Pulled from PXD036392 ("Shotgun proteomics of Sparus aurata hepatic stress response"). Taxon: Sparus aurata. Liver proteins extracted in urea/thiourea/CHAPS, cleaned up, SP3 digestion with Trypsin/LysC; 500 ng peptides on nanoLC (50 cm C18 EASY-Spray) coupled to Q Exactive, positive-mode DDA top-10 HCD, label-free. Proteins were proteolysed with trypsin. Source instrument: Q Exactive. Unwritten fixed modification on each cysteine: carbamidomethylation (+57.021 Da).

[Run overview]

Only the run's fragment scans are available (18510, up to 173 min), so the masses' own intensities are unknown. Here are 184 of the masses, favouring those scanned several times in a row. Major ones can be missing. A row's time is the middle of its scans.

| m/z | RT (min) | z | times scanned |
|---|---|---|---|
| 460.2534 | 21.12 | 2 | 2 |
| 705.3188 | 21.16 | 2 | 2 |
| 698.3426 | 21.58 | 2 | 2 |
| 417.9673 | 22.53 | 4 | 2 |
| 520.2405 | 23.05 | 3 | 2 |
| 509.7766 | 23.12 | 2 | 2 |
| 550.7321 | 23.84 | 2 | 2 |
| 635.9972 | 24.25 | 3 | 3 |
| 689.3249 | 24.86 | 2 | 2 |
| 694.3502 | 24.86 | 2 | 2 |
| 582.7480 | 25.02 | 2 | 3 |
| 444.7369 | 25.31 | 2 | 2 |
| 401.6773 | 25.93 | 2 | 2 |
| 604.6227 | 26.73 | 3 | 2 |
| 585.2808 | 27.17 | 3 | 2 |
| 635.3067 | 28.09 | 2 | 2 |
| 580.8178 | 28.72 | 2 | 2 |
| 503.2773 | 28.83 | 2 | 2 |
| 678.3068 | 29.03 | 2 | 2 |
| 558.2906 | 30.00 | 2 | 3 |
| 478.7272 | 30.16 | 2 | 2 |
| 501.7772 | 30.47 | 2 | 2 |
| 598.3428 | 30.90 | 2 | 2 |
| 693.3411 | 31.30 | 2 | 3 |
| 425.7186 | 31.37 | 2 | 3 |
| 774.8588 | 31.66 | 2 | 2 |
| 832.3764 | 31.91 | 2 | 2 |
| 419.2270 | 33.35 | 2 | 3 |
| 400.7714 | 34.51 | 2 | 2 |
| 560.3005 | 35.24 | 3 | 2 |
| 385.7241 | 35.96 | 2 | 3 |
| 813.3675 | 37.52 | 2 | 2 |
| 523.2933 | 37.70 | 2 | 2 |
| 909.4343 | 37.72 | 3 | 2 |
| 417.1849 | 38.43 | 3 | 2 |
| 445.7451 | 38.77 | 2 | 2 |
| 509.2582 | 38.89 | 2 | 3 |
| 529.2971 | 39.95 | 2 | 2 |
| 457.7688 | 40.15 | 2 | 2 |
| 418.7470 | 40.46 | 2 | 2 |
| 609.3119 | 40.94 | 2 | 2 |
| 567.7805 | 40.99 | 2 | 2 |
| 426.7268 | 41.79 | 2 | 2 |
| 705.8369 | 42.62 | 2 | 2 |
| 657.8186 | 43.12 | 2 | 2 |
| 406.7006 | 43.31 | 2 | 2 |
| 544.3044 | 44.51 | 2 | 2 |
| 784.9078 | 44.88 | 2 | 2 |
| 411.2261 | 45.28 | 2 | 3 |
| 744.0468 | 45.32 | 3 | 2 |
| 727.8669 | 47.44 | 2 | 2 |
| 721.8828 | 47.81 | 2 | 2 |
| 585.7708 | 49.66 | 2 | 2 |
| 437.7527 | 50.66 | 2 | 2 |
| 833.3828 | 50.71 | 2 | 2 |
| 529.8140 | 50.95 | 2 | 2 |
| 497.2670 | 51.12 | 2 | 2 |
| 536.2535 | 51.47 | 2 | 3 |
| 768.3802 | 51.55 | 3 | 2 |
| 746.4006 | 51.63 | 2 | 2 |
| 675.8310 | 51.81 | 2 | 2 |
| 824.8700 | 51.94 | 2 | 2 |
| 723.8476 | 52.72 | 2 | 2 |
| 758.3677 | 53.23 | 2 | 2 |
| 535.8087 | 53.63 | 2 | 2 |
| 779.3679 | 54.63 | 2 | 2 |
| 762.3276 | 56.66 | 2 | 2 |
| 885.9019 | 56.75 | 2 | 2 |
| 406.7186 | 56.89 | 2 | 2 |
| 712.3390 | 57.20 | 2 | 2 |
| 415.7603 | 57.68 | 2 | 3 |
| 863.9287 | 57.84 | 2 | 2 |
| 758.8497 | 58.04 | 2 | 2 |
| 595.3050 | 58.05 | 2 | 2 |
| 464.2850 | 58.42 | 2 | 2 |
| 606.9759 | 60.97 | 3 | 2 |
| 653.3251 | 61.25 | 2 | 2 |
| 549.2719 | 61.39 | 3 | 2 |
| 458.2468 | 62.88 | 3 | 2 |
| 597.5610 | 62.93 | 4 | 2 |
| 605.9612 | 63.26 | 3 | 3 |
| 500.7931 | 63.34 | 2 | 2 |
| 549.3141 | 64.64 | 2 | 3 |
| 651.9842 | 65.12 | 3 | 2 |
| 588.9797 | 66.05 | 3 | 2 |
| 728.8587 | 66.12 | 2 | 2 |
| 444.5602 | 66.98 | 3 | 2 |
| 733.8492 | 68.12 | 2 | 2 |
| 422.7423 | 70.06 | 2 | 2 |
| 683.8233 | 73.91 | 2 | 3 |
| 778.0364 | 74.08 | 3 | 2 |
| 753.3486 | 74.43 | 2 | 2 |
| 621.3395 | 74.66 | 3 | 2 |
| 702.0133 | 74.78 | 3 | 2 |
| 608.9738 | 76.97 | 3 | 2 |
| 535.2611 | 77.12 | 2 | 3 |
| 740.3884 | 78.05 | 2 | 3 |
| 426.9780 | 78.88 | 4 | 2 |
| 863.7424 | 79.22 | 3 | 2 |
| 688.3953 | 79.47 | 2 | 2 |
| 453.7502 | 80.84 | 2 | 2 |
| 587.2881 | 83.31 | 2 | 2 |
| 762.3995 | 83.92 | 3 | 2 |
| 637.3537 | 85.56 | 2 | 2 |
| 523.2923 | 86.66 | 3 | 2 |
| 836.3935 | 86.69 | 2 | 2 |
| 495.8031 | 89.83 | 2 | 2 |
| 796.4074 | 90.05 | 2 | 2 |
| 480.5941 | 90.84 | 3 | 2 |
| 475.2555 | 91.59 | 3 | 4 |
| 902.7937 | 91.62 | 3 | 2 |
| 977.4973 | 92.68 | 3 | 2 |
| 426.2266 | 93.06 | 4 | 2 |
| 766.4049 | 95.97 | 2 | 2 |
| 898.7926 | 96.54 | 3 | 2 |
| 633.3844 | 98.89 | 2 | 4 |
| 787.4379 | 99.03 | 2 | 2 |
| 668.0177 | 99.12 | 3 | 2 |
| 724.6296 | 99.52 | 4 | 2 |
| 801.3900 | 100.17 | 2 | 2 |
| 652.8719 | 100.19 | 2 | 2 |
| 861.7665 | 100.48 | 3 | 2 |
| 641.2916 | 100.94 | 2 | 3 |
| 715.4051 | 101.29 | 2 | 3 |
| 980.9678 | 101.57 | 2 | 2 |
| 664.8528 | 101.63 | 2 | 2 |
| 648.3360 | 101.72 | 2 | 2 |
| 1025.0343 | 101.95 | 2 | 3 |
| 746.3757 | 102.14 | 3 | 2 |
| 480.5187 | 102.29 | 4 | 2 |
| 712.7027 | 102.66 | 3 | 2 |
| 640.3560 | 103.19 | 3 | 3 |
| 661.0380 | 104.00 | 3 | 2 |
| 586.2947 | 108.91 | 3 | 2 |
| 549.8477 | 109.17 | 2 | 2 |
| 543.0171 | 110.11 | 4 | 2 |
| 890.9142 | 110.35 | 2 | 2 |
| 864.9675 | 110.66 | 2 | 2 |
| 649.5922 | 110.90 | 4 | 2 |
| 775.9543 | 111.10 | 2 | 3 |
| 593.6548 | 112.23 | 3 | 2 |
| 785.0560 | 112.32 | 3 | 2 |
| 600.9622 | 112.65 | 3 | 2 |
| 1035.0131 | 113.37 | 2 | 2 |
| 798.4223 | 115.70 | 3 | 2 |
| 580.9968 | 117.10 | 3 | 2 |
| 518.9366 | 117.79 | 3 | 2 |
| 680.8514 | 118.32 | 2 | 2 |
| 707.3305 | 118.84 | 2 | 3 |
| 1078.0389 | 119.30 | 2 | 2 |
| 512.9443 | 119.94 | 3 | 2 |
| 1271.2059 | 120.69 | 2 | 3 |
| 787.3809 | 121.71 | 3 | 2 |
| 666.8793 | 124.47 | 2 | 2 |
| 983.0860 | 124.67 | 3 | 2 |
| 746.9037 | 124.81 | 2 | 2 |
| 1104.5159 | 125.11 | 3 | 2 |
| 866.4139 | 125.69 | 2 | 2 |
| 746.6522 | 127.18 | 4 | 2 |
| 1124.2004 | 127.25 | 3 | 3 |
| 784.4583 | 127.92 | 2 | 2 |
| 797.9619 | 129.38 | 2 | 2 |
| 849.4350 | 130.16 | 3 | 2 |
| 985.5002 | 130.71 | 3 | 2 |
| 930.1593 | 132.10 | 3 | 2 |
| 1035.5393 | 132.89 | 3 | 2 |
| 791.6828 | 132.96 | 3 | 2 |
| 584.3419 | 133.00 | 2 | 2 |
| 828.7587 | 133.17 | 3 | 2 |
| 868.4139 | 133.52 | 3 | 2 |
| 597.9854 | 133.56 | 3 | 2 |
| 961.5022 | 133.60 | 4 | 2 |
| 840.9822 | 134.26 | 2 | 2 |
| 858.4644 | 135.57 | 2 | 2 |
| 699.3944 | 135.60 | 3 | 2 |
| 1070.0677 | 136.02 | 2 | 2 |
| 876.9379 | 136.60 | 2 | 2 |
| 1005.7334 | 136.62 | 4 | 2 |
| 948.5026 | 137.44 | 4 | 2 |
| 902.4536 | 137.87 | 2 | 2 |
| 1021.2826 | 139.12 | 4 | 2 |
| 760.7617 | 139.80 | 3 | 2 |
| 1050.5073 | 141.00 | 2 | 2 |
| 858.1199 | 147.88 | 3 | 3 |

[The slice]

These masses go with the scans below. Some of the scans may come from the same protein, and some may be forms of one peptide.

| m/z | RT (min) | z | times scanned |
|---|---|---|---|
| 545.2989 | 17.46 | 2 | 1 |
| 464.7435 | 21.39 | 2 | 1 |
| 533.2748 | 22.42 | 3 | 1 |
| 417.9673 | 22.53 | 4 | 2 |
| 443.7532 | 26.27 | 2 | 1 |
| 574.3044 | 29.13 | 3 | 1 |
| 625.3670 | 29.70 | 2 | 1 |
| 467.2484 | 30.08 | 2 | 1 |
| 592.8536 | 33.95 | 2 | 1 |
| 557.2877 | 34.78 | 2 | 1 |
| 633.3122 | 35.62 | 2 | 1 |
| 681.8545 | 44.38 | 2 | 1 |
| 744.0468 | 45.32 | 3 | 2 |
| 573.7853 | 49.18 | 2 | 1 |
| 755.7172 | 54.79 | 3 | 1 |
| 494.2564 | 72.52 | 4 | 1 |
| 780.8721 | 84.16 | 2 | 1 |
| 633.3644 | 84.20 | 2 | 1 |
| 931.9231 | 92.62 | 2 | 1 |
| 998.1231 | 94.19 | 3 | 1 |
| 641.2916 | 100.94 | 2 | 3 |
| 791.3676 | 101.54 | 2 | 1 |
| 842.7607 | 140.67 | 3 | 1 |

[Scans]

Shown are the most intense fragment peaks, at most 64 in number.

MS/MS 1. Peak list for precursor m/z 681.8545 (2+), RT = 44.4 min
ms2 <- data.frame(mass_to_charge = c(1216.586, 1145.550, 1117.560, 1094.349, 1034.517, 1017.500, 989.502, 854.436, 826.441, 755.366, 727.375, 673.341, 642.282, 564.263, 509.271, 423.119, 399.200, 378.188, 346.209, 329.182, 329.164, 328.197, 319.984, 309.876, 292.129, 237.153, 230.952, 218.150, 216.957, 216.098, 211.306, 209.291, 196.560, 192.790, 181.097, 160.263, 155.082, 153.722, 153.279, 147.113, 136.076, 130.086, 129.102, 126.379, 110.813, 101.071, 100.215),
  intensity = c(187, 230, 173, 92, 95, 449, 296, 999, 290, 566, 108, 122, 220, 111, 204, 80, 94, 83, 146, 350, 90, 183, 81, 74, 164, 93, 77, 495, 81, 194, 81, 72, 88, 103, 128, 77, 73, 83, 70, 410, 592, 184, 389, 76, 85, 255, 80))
Proposed peptides: {"[Acetyl]-AERENLVYQAK": 0.99}
Protein: 14-3-3 protein epsilon (LOC115593449, A0A671W001)
Peak labels:
y1: 147.113
y2: 218.150
y3: 346.209
y4: 509.271
b3: 399.200
b5: 642.282
b6: 755.366
b6(2+): 378.188
b7: 854.436
b8: 1017.500
b9: 1145.550
b10: 1216.586
y1-H2O: 129.102
y1-NH3: 130.086
y3-H2O: 328.197
y3-NH3: 329.182
a6: 727.375
a7: 826.441
a8: 989.502
a9: 1117.560
parent-NH3(2+): 673.341
internal YQ: 292.129
Imm-Q: 101.071
Imm-Y: 136.076

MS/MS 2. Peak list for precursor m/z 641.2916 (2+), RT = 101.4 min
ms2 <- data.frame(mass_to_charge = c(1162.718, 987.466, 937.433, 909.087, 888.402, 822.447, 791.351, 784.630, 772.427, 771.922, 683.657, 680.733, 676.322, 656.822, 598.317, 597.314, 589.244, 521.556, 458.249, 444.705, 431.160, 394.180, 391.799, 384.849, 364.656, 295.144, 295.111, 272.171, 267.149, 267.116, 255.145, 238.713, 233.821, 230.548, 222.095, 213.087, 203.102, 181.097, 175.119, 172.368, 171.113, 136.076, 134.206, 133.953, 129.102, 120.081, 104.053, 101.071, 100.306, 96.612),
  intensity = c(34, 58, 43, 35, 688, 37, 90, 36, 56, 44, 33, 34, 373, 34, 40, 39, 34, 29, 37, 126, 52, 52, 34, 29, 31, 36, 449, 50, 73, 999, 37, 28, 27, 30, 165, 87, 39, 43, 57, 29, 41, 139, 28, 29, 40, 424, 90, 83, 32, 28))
Proposed peptides: {"MYVPDSMWPR": 0.99}
Protein: L-glutamate gamma-semialdehyde dehydrogenase (ALDH4A1, A0A671VPN3)
Peak labels:
y1: 175.119
y2: 272.171
y3: 458.249
y5: 676.322
y6: 791.351
y7: 888.402
y7(2+): 444.705
y8: 987.466
b2: 295.111
b3: 394.180
y2-NH3: 255.145
a2: 267.116
internal PD: 213.087
internal PDSM: 431.160
Imm-M: 104.053
Imm-Y: 136.076

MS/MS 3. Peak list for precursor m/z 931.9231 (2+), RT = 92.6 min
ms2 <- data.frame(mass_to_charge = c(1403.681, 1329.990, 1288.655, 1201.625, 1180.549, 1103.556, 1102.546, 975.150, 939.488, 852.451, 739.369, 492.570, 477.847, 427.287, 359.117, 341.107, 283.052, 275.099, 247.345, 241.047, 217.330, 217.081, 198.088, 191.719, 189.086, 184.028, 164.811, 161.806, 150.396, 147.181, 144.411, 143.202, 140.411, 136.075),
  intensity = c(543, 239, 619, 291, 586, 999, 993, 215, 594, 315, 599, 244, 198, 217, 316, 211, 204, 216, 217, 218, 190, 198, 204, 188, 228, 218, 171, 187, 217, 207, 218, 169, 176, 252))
Proposed peptides: {"DDQTDSADCQPLISGLK": 0.85}
Protein: Apolipoprotein B (APOB, A0A671VIR8)
Peak labels:
y11: 1201.625
y12: 1288.655
y13: 1403.681
b3: 359.117
b3-H2O: 341.107

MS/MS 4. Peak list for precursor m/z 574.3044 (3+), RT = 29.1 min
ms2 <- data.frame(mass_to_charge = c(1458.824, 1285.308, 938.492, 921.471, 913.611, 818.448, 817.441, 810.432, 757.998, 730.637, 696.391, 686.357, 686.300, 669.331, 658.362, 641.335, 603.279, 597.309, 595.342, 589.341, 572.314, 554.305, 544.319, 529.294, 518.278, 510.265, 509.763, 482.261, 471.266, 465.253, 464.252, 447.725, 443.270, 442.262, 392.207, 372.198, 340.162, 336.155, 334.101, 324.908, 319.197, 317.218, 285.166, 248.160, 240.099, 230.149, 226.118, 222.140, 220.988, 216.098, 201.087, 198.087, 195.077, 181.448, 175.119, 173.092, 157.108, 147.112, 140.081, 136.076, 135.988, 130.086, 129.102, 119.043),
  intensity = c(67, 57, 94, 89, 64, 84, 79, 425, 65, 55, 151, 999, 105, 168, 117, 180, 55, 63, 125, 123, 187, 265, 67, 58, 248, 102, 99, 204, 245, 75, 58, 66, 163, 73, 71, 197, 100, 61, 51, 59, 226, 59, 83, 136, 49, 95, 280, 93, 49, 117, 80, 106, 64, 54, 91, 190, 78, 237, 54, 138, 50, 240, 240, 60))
Proposed peptides: {"RQSVTNPQNTLYATK": 0.99}
Protein: Stress-70 protein, mitochondrial (HSPA9, A0A671VRA1)
Peak labels:
y1: 147.112
y2: 248.160
y3: 319.197
y4: 482.261
y5: 595.342
y6: 696.391
y7: 810.432
y8: 938.492
y9(2+): 518.278
b2: 285.166
b3: 372.198
b4: 471.266
b5: 572.314
b6: 686.357
b7(2+): 392.207
y1-H2O: 129.102
y1-NH3: 130.086
y2-H2O: 230.149
y4-H2O: 464.252
y8-NH3: 921.471
y9-NH3(2+): 509.763
b5-H2O: 554.305
b6-NH3: 669.331
b8-NH3(2+): 447.725
a4: 443.270
a5: 544.319
a6: 658.362
internal AT: 173.092
internal QS-H2O: 198.087
internal QS: 216.098
internal PQ: 226.118
internal YAT: 336.155
internal NPQ: 340.162
Imm-Y: 136.076
y9-NH3(2+)+i: 510.265

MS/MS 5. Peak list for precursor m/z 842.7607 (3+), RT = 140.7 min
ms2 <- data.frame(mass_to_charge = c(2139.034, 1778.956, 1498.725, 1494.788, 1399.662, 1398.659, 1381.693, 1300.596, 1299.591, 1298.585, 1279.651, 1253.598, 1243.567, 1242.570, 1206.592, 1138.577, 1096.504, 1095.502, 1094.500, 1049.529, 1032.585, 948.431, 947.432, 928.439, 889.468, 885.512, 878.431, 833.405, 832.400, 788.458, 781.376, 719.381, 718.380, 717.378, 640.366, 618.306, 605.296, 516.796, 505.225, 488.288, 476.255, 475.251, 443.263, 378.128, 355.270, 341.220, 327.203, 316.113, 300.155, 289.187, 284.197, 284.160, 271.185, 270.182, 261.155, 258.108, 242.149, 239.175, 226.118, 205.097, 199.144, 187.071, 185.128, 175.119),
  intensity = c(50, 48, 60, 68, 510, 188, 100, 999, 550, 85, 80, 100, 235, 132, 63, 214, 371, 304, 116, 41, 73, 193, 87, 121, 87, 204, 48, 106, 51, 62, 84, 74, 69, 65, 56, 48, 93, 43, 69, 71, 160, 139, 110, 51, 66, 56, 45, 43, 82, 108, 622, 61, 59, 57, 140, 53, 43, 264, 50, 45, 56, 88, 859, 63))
Proposed peptides: {"LGEEGFNPSVIKDPLFYLEDNK with an M+2 precursor": 0.90}
Protein: long-chain-fatty-acid--CoA ligase (LOC115579707, A0A671XXF9)
Peak labels:
y2: 261.155
y4: 505.225
y5: 618.306
y6: 781.376
y7: 928.439
y9: 1138.577
y10: 1253.598
y11: 1381.693
y12: 1494.788
y15(2+): 889.468
b3: 300.155

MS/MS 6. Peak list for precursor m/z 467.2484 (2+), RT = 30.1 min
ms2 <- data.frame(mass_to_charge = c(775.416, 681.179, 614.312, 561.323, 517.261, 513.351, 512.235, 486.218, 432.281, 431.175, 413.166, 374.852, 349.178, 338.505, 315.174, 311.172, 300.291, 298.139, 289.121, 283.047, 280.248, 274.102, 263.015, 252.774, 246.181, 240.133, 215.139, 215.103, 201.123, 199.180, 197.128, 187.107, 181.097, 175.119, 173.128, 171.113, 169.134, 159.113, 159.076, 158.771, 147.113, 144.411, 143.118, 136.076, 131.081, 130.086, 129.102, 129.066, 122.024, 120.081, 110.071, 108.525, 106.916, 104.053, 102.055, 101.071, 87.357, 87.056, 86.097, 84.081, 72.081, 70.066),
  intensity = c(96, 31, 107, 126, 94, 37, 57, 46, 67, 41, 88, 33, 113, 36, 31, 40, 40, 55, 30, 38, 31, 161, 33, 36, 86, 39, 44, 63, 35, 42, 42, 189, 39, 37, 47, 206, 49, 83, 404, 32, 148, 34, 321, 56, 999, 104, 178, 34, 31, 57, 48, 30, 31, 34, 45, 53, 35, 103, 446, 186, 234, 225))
Proposed peptides: {"SADVESVVK": 0.99}
Protein: L-glutamate gamma-semialdehyde dehydrogenase (ALDH4A1, A0A671VPN3)
Peak labels:
y1: 147.113
y2: 246.181
y4: 432.281
y5: 561.323
y7: 775.416
b2: 159.076
b3: 274.102
y1-H2O: 129.102
y1-NH3: 130.086
a2: 131.081
internal DVES: 431.175
Imm-V: 72.081
Imm-K-NH3: 84.081
Imm-E: 102.055

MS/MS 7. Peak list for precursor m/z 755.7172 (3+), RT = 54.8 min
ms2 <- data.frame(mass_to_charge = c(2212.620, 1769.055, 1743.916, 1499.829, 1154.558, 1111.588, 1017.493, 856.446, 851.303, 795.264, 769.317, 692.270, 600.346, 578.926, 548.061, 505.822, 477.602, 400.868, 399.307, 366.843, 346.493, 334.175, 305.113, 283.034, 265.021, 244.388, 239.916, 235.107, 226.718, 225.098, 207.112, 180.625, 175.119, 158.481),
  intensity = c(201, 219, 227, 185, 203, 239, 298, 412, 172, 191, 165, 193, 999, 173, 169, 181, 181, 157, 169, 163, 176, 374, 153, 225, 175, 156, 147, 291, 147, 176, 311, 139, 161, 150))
Proposed peptides: {"SFVVSHLNNIHSSQDPQISR": 0.90}
Protein: Apolipoprotein B (APOB, A0A671VIR8)
Peak labels:
y1: 175.119
y5: 600.346
y9: 1017.493
y10: 1154.558
b2: 235.107
b3: 334.175
b10: 1111.588
a2: 207.112

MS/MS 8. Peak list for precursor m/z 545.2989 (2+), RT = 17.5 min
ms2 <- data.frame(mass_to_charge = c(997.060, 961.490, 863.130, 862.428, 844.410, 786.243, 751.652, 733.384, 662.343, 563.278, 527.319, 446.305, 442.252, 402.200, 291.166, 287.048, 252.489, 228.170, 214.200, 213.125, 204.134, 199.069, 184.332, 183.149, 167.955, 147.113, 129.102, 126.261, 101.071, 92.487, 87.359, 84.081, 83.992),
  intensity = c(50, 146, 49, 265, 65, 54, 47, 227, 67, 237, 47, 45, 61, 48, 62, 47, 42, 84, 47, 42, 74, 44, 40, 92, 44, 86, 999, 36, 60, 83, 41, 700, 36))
Proposed peptides: {"KVEAVGSQSGK": 0.99}
Protein: Peptidyl-prolyl cis-trans isomerase (LOC115592636, A0A671YKH6)
Peak labels:
y1: 147.113
y2: 204.134
y3: 291.166
y6: 563.278
y7: 662.343
y8: 733.384
y9: 862.428
y10: 961.490
b2: 228.170
b5: 527.319
y1-H2O: 129.102
y4-NH3: 402.200
y9-H2O: 844.410
Imm-K-NH3: 84.081
Imm-Q: 101.071

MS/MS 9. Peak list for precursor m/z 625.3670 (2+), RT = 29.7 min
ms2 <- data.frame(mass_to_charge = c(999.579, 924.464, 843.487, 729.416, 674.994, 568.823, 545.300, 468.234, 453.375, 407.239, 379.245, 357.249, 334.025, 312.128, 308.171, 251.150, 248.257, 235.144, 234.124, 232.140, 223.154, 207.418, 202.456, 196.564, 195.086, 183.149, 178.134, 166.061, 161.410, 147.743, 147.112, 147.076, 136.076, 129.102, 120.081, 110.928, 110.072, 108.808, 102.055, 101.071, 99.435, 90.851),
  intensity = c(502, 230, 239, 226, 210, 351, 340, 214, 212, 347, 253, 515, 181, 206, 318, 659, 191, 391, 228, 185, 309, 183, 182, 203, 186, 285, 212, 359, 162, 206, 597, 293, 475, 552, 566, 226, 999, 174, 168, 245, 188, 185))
Proposed peptides: {"LHGVITGSQPIK": 0.99}
Protein: Myosin, light chain kinase 5 (mylk5, A0A671XSJ6)
Peak labels:
y1: 147.112
y3: 357.249
y8: 843.487
y10: 999.579
y11(2+): 568.823
b2: 251.150
b3: 308.171
b4: 407.239
y1-H2O: 129.102
a2: 223.154
a4: 379.245
Imm-Q: 101.071
Imm-H: 110.072

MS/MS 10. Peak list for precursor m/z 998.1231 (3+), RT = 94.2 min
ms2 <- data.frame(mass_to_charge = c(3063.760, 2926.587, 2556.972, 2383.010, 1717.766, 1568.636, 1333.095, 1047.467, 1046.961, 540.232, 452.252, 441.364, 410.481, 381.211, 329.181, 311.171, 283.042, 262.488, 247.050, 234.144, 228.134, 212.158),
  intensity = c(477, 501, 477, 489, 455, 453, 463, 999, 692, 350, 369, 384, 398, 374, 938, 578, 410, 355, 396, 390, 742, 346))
Proposed peptides: {"INTLNQDTPYDYGSVMHYHQYAFSK": 0.90}
Protein: Metalloendopeptidase (LOC115586111, A0A671X9Q6)
Peak labels:
y2: 234.144
y3: 381.211
y4: 452.252
y14: 1717.766
y17(2+): 1046.961
b2: 228.134
b3: 329.181
b3-H2O: 311.171
y17(2+)+i: 1047.467

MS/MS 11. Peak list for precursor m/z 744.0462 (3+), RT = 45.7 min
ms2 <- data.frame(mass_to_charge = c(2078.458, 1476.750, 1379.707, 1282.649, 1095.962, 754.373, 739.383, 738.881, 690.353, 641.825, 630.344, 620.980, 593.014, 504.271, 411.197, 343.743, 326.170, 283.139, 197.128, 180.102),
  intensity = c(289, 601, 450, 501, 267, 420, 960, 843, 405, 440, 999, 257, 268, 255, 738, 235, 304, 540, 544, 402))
Proposed peptides: {"LTEPGQQPPPPESEIPKEEK": 0.60}
Protein: Lectin, mannose-binding, 1 (LMAN1, A0A671VHL7), if the peptide is right
Peak labels:
y5: 630.344
y11: 1282.649
y11(2+): 641.825
y12: 1379.707
y12(2+): 690.353
y13: 1476.750
y13(2+): 738.881
b7: 754.373
b2-H2O: 197.128
b3-H2O: 326.170
internal PGQ: 283.139
internal PGQQ: 411.197
y13(2+)+i: 739.383

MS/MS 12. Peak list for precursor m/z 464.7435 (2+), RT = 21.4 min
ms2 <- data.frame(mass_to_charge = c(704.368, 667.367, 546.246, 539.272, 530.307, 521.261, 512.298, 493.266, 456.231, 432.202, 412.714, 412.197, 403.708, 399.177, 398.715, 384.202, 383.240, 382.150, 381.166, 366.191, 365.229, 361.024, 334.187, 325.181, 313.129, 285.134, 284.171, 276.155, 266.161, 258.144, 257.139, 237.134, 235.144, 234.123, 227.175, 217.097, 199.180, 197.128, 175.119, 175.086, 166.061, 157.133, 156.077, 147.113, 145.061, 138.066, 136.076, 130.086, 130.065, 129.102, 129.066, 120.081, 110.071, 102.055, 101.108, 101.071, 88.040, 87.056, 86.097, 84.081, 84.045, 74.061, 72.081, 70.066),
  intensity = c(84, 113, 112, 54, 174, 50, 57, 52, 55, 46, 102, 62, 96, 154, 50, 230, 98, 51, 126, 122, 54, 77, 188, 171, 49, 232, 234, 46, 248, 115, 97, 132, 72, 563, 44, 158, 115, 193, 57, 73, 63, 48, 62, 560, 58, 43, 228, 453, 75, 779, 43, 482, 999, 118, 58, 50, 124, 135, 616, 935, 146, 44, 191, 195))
Proposed peptides: {"NFHFVHK": 0.99}
Protein: L-glutamate gamma-semialdehyde dehydrogenase (ALDH4A1, A0A671VPN3)
Peak labels:
y1: 147.113
y2: 284.171
y3: 383.240
y4: 530.307
y5: 667.367
y5(2+): 334.187
b3: 399.177
b4: 546.246
y1-H2O: 129.102
y1-NH3: 130.086
y2-H2O: 266.161
y3-H2O: 365.229
y4-H2O: 512.298
b3-H2O: 381.166
b3-NH3: 382.150
a1: 87.056
a2: 234.123
parent-NH3(2+): 456.231
internal VH: 237.134
internal FH-CO: 257.139
internal FH: 285.134
internal HFV: 384.202
internal FHF: 432.202
internal HFVH: 521.261
Imm-V: 72.081
Imm-K-NH3: 84.081
Imm-K: 101.108
Imm-H: 110.071
Imm-F: 120.081

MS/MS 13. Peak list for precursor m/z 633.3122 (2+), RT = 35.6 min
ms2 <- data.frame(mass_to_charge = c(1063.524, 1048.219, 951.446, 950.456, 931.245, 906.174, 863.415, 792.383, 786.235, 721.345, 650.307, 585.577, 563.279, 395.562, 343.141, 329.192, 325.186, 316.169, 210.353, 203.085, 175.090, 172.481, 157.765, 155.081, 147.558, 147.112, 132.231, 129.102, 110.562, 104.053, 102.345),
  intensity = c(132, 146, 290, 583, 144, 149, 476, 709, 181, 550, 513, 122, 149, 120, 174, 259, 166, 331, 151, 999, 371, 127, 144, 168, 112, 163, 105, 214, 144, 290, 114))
Proposed peptides: {"MALSAAASSTAER": 0.99}
Protein: Ribosome binding protein 1b (LOC115581698, A0A671V3Q8)
Peak labels:
y5: 563.279
y6: 650.307
y7: 721.345
y8: 792.383
y9: 863.415
y10: 950.456
y11: 1063.524
b2: 203.085
b3: 316.169
a2: 175.090
Imm-M: 104.053

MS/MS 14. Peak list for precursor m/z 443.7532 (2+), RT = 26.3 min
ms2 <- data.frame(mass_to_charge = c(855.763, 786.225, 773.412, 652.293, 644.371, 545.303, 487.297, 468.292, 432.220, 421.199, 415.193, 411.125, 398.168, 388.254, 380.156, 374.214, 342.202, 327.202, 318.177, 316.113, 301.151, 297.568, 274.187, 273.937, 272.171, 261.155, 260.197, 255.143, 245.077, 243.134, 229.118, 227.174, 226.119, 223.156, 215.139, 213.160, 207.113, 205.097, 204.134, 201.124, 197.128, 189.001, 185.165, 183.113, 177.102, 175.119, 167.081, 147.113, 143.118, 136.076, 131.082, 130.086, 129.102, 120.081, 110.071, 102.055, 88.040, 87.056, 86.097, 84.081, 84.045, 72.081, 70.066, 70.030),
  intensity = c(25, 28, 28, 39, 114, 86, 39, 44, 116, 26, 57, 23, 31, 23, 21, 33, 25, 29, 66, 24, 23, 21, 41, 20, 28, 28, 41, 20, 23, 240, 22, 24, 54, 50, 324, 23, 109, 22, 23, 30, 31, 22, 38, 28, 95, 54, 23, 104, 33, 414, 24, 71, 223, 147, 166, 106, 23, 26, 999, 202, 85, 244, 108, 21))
Proposed peptides: {"LEVINNGK": 0.99}
Protein: Aldehyde dehydrogenase 9 family, member A1a, tandem duplicate 1 (ALDH9A1, A0A671UY79)
Peak labels:
y1: 147.113
y2: 204.134
y3: 318.177
y4: 432.220
y5: 545.303
y6: 644.371
y7: 773.412
b2: 243.134
b3: 342.202
y1-H2O: 129.102
y1-NH3: 130.086
y3-NH3: 301.151
y4-NH3: 415.193
a2: 215.139
internal VI-CO: 185.165
internal EV-CO: 201.124
internal VI: 213.160
internal EV: 229.118
internal VIN: 327.202
Imm-V: 72.081
Imm-E-H2O: 84.045
Imm-K-NH3: 84.081
Imm-L/I: 86.097
Imm-N: 87.056
Imm-E: 102.055

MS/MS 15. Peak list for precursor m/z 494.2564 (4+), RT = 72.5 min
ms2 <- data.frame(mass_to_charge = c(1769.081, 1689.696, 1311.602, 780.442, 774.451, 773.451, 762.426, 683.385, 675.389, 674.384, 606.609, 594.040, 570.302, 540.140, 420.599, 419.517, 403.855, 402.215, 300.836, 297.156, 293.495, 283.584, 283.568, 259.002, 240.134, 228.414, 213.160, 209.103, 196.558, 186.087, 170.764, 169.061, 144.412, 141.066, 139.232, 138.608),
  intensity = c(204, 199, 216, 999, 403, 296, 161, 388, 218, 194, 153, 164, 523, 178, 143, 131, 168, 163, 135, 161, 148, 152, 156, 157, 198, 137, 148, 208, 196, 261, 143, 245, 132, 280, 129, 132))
Proposed peptides: {"ANIGDAHAMGQKPITFFR": 0.60}
Protein: alanine transaminase (B6A7X7), if the peptide is right
Peak labels:
y4: 570.302
y5: 683.385
y6: 780.442
b2: 186.087
y6-H2O: 762.426
b2-NH3: 169.061

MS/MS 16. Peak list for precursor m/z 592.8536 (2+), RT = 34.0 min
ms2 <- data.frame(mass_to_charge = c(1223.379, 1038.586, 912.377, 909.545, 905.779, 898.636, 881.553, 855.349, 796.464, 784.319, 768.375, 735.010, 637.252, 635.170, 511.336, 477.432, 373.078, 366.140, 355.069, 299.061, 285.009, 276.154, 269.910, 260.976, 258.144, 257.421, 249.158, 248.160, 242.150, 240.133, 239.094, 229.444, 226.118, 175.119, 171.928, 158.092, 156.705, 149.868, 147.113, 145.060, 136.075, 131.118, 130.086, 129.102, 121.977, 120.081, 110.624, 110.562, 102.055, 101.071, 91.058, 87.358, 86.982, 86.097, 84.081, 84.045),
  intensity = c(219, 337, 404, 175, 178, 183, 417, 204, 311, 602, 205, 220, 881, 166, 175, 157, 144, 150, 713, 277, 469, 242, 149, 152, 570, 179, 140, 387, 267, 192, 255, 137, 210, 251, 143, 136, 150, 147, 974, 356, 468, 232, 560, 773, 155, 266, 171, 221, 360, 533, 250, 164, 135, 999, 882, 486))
Proposed peptides: {"IQLRPTSIEK": 0.85}
Protein: mannose-1-phosphate guanylyltransferase (GMPPB, A0A671XWE4)
Peak labels:
y1: 147.113
y2: 276.154
b2: 242.150
b4: 511.336
b7: 796.464
b8: 909.545
b9: 1038.586
y1-H2O: 129.102
y1-NH3: 130.086
y2-H2O: 258.144
a8: 881.553
Imm-E-H2O: 84.045
Imm-K-NH3: 84.081
Imm-L/I: 86.097
Imm-Q: 101.071
Imm-E: 102.055

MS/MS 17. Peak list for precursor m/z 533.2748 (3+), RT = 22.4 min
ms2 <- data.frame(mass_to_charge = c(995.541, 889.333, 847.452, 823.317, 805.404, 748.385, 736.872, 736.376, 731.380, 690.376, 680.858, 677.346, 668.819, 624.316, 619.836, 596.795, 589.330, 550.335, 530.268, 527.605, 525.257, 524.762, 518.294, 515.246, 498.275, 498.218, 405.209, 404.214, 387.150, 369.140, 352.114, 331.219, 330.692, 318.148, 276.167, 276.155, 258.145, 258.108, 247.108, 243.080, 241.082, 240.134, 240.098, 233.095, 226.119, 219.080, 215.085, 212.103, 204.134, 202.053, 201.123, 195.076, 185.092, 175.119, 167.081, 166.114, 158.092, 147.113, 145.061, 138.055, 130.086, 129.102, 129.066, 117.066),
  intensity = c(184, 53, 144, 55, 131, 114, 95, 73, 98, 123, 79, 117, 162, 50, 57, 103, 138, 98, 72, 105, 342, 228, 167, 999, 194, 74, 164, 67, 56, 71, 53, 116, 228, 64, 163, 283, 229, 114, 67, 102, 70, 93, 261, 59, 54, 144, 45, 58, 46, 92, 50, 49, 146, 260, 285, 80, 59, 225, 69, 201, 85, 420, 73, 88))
Proposed peptides: {"SGTNDKPGGPHYVLR": 0.80}
Protein: L-glutamate gamma-semialdehyde dehydrogenase (ALDH4A1, A0A671VPN3), if the peptide is right
Peak labels:
y1: 175.119
y4: 550.335
y9: 995.541
y9(2+): 498.275
y11(2+): 619.836
b2: 145.061
y1-NH3: 158.092
a2: 117.066

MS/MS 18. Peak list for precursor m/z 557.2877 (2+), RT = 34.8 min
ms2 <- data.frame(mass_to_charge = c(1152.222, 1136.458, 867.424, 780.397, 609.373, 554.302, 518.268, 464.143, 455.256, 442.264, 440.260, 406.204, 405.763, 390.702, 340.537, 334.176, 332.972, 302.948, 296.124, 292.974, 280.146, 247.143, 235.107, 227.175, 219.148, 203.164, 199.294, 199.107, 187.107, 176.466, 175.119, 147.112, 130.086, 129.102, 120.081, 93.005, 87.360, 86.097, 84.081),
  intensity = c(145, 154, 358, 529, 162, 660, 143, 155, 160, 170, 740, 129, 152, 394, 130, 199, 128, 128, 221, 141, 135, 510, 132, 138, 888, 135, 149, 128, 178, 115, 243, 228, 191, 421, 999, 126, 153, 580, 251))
Proposed peptides: {"VFSPENPPAR": 0.99}
Protein: Secernin-2 (SCRN2, A0A671TMF3)
Peak labels:
y1: 175.119
y4: 440.260
y5: 554.302
y7: 780.397
y7(2+): 390.702
y8: 867.424
b2: 247.143
b3: 334.176
a2: 219.148
internal FS: 235.107
Imm-F: 120.081

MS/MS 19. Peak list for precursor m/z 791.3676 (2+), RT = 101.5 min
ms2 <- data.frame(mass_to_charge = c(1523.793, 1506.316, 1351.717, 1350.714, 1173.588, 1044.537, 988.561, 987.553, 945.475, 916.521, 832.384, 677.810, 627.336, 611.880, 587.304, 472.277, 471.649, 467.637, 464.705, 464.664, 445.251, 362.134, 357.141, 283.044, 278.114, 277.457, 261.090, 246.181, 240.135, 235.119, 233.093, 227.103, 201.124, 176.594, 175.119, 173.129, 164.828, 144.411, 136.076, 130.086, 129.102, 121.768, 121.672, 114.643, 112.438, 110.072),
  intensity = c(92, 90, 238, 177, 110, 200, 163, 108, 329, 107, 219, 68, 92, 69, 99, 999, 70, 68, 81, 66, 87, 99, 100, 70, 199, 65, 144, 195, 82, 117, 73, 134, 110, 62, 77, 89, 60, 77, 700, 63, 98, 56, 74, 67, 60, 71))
Proposed peptides: {"GGYMEVINMDPEVK": 0.99}
Protein: alanine transaminase (B6A7X7)
Peak labels:
y2: 246.181
y4: 472.277
y5: 587.304
y7: 832.384
y8: 945.475
y9: 1044.537
y10: 1173.588
b3: 278.114
y1-H2O: 129.102
y1-NH3: 130.086
internal PE: 227.103
internal ME: 261.090
Imm-Y: 136.076

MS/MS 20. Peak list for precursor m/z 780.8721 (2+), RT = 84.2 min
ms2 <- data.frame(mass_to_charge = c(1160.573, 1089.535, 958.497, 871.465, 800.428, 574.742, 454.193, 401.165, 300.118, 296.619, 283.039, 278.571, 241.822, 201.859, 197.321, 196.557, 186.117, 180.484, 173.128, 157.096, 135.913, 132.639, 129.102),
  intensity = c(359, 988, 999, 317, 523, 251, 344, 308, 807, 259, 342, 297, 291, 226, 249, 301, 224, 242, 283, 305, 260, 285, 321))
Proposed peptides: {"PSDTAMSASYLVYR": 0.90}
Protein: L-glutamate gamma-semialdehyde dehydrogenase (ALDH4A1, A0A671VPN3)
Peak labels:
y6: 800.428
y7: 871.465
y8: 958.497
y9: 1089.535
y10: 1160.573
b3: 300.118
b4: 401.165
b5-H2O: 454.193
a2: 157.096

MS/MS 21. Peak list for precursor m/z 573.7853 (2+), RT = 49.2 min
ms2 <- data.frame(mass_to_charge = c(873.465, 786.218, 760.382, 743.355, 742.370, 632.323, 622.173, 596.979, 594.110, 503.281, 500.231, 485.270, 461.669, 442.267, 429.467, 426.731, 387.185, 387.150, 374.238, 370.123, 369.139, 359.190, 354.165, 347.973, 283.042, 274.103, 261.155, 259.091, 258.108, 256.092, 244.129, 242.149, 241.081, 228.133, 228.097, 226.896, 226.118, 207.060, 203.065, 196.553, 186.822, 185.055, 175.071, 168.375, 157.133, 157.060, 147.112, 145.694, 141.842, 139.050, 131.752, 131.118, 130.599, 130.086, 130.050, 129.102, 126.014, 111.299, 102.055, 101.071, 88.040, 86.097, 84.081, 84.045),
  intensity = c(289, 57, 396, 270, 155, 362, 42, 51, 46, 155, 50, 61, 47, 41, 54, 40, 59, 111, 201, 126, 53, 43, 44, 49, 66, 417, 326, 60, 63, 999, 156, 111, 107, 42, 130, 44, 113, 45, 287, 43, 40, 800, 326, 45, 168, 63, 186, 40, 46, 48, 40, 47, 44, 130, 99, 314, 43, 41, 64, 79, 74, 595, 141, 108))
Proposed peptides: {"DSALQEELNK": 0.99}
Protein: Actinin alpha 4 (ACTN4, A0A671WKF9)
Peak labels:
y1: 147.112
y2: 261.155
y3: 374.238
y4: 503.281
y5: 632.323
y6: 760.382
y7: 873.465
b2: 203.065
b3: 274.103
b4: 387.185
y1-H2O: 129.102
y1-NH3: 130.086
y2-NH3: 244.129
y4-H2O: 485.270
y6-H2O: 742.370
y6-NH3: 743.355
b2-H2O: 185.055
b3-H2O: 256.092
a1: 88.040
a2: 175.071
a4: 359.190
internal LN: 228.133
internal EE-H2O: 241.081
internal LQ: 242.149
internal QE: 258.108
internal EE: 259.091
internal QEE-H2O: 369.139
internal QEE: 387.150
internal LQEE: 500.231
Imm-E-H2O: 84.045
Imm-K-NH3: 84.081
Imm-L/I: 86.097
Imm-Q: 101.071
Imm-E: 102.055

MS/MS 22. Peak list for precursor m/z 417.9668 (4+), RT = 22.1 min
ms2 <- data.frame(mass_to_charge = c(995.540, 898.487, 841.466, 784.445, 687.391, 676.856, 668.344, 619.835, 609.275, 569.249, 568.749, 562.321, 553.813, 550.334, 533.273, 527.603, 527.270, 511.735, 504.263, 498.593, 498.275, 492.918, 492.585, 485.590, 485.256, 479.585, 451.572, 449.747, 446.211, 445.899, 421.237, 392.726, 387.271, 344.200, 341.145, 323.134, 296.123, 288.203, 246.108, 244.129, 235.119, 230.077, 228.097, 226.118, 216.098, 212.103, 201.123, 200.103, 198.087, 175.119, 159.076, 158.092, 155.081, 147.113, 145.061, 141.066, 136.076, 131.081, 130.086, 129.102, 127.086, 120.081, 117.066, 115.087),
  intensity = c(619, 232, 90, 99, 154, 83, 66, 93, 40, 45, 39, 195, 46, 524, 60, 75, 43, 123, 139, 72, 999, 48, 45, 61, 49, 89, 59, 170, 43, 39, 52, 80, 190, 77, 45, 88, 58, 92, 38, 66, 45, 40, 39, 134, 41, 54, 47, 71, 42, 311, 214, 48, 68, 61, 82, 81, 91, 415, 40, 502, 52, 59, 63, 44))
Proposed peptides: {"ASGTNDKPGGPHYVLR": 0.99}
Protein: L-glutamate gamma-semialdehyde dehydrogenase (ALDH4A1, A0A671VPN3)
Peak labels:
y1: 175.119
y2: 288.203
y3: 387.271
y4: 550.334
y5: 687.391
y5(2+): 344.200
y6: 784.445
y6(2+): 392.726
y7: 841.466
y7(2+): 421.237
y8: 898.487
y8(2+): 449.747
y9: 995.540
y9(2+): 498.275
y10(2+): 562.321
y11(2+): 619.835
y12(2+): 676.856
y12(3+): 451.572
y13(3+): 485.256
y14(3+): 504.263
y15(3+): 533.273
b2: 159.076
b3: 216.098
y1-NH3: 158.092
y10-NH3(2+): 553.813
y12-NH3(2+): 668.344
b2-H2O: 141.066
b3-H2O: 198.087
a2: 131.081
internal SG-CO: 117.066
internal PG-CO: 127.086
internal SG: 145.061
internal PG: 155.081
internal PGG: 212.103
internal SGT-H2O: 228.097
internal ND: 230.077
internal PH: 235.119
internal DK: 244.129
internal SGT: 246.108
internal PGGPH: 446.211
internal PGGPHY: 609.275
Imm-Y: 136.076
y13(3+)+i: 485.590

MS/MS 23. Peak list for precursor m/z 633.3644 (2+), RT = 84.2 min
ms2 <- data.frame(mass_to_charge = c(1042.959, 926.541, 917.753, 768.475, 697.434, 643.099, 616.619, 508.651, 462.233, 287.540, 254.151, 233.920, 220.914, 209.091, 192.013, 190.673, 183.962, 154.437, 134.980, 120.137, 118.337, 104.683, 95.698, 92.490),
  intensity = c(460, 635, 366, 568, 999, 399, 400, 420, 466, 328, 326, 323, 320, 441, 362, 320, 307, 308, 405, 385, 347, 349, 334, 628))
Proposed peptides: {"EPLGTAGPLALAR": 0.90}
Protein: mannose-1-phosphate guanylyltransferase (GMPPB, A0A671XWE4)
Peak labels:
y7: 697.434
y8: 768.475
y10: 926.541
b2-H2O: 209.091

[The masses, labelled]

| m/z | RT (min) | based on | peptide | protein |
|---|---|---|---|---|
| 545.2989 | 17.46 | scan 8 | KVEAVGSQSGK | Peptidyl-prolyl cis-trans isomerase (A0A671YKH6) |
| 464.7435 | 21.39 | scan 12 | NFHFVHK | ALDH4A1 |
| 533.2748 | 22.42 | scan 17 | SGTNDKPGGPHYVLR (uncertain) | ALDH4A1, if the peptide is right |
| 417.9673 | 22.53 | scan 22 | ASGTNDKPGGPHYVLR | ALDH4A1 |
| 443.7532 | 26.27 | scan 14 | LEVINNGK | ALDH9A1 |
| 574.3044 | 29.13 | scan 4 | RQSVTNPQNTLYATK | HSPA9 |
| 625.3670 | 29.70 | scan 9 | LHGVITGSQPIK | mylk5 |
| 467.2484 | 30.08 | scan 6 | SADVESVVK | ALDH4A1 |
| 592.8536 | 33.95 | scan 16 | IQLRPTSIEK | GMPPB |
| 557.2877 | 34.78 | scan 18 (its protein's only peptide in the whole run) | VFSPENPPAR | SCRN2 (rests on one peptide) |
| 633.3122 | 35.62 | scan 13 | MALSAAASSTAER | Ribosome binding protein 1b (A0A671V3Q8) |
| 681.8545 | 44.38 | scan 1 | [Acetyl]-AERENLVYQAK | 14-3-3 protein epsilon (A0A671W001) |
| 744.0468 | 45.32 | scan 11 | LTEPGQQPPPPESEIPKEEK (uncertain) | LMAN1, if the peptide is right |
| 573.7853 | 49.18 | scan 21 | DSALQEELNK | ACTN4 |
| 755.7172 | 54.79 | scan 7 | SFVVSHLNNIHSSQDPQISR | APOB |
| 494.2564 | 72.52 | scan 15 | ANIGDAHAMGQKPITFFR (uncertain) | alanine transaminase (B6A7X7), if the peptide is right |
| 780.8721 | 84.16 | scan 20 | PSDTAMSASYLVYR | ALDH4A1 |
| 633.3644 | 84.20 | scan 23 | EPLGTAGPLALAR | GMPPB |
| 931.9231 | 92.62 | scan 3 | DDQTDSADCQPLISGLK | APOB |
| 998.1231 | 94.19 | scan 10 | INTLNQDTPYDYGSVMHYHQYAFSK | Metalloendopeptidase (A0A671X9Q6) |
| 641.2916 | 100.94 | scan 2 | MYVPDSMWPR | ALDH4A1 |
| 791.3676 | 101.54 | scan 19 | GGYMEVINMDPEVK | alanine transaminase (B6A7X7) |
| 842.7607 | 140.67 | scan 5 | LGEEGFNPSVIKDPLFYLEDNK with an M+2 precursor | long-chain-fatty-acid--CoA ligase (A0A671XXF9) |

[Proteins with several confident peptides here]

- Scans 2, 6, 12, 20 and 22: 5 peptides of L-glutamate gamma-semialdehyde dehydrogenase (ALDH4A1, A0A671VPN3). These scans cover residues 15-28, 100-115, 135-144 and 306-321 of its 344 residues. Scan 17 may belong here too.
- Scans 3 and 7: 2 peptides of Apolipoprotein B (APOB, A0A671VIR8). These scans cover residues 589-608 and 942-958 of its 4385 residues.
- Scans 16 and 23: 2 peptides of mannose-1-phosphate guanylyltransferase (GMPPB, A0A671XWE4). These scans cover residues 87-99 and 191-200 of its 365 residues.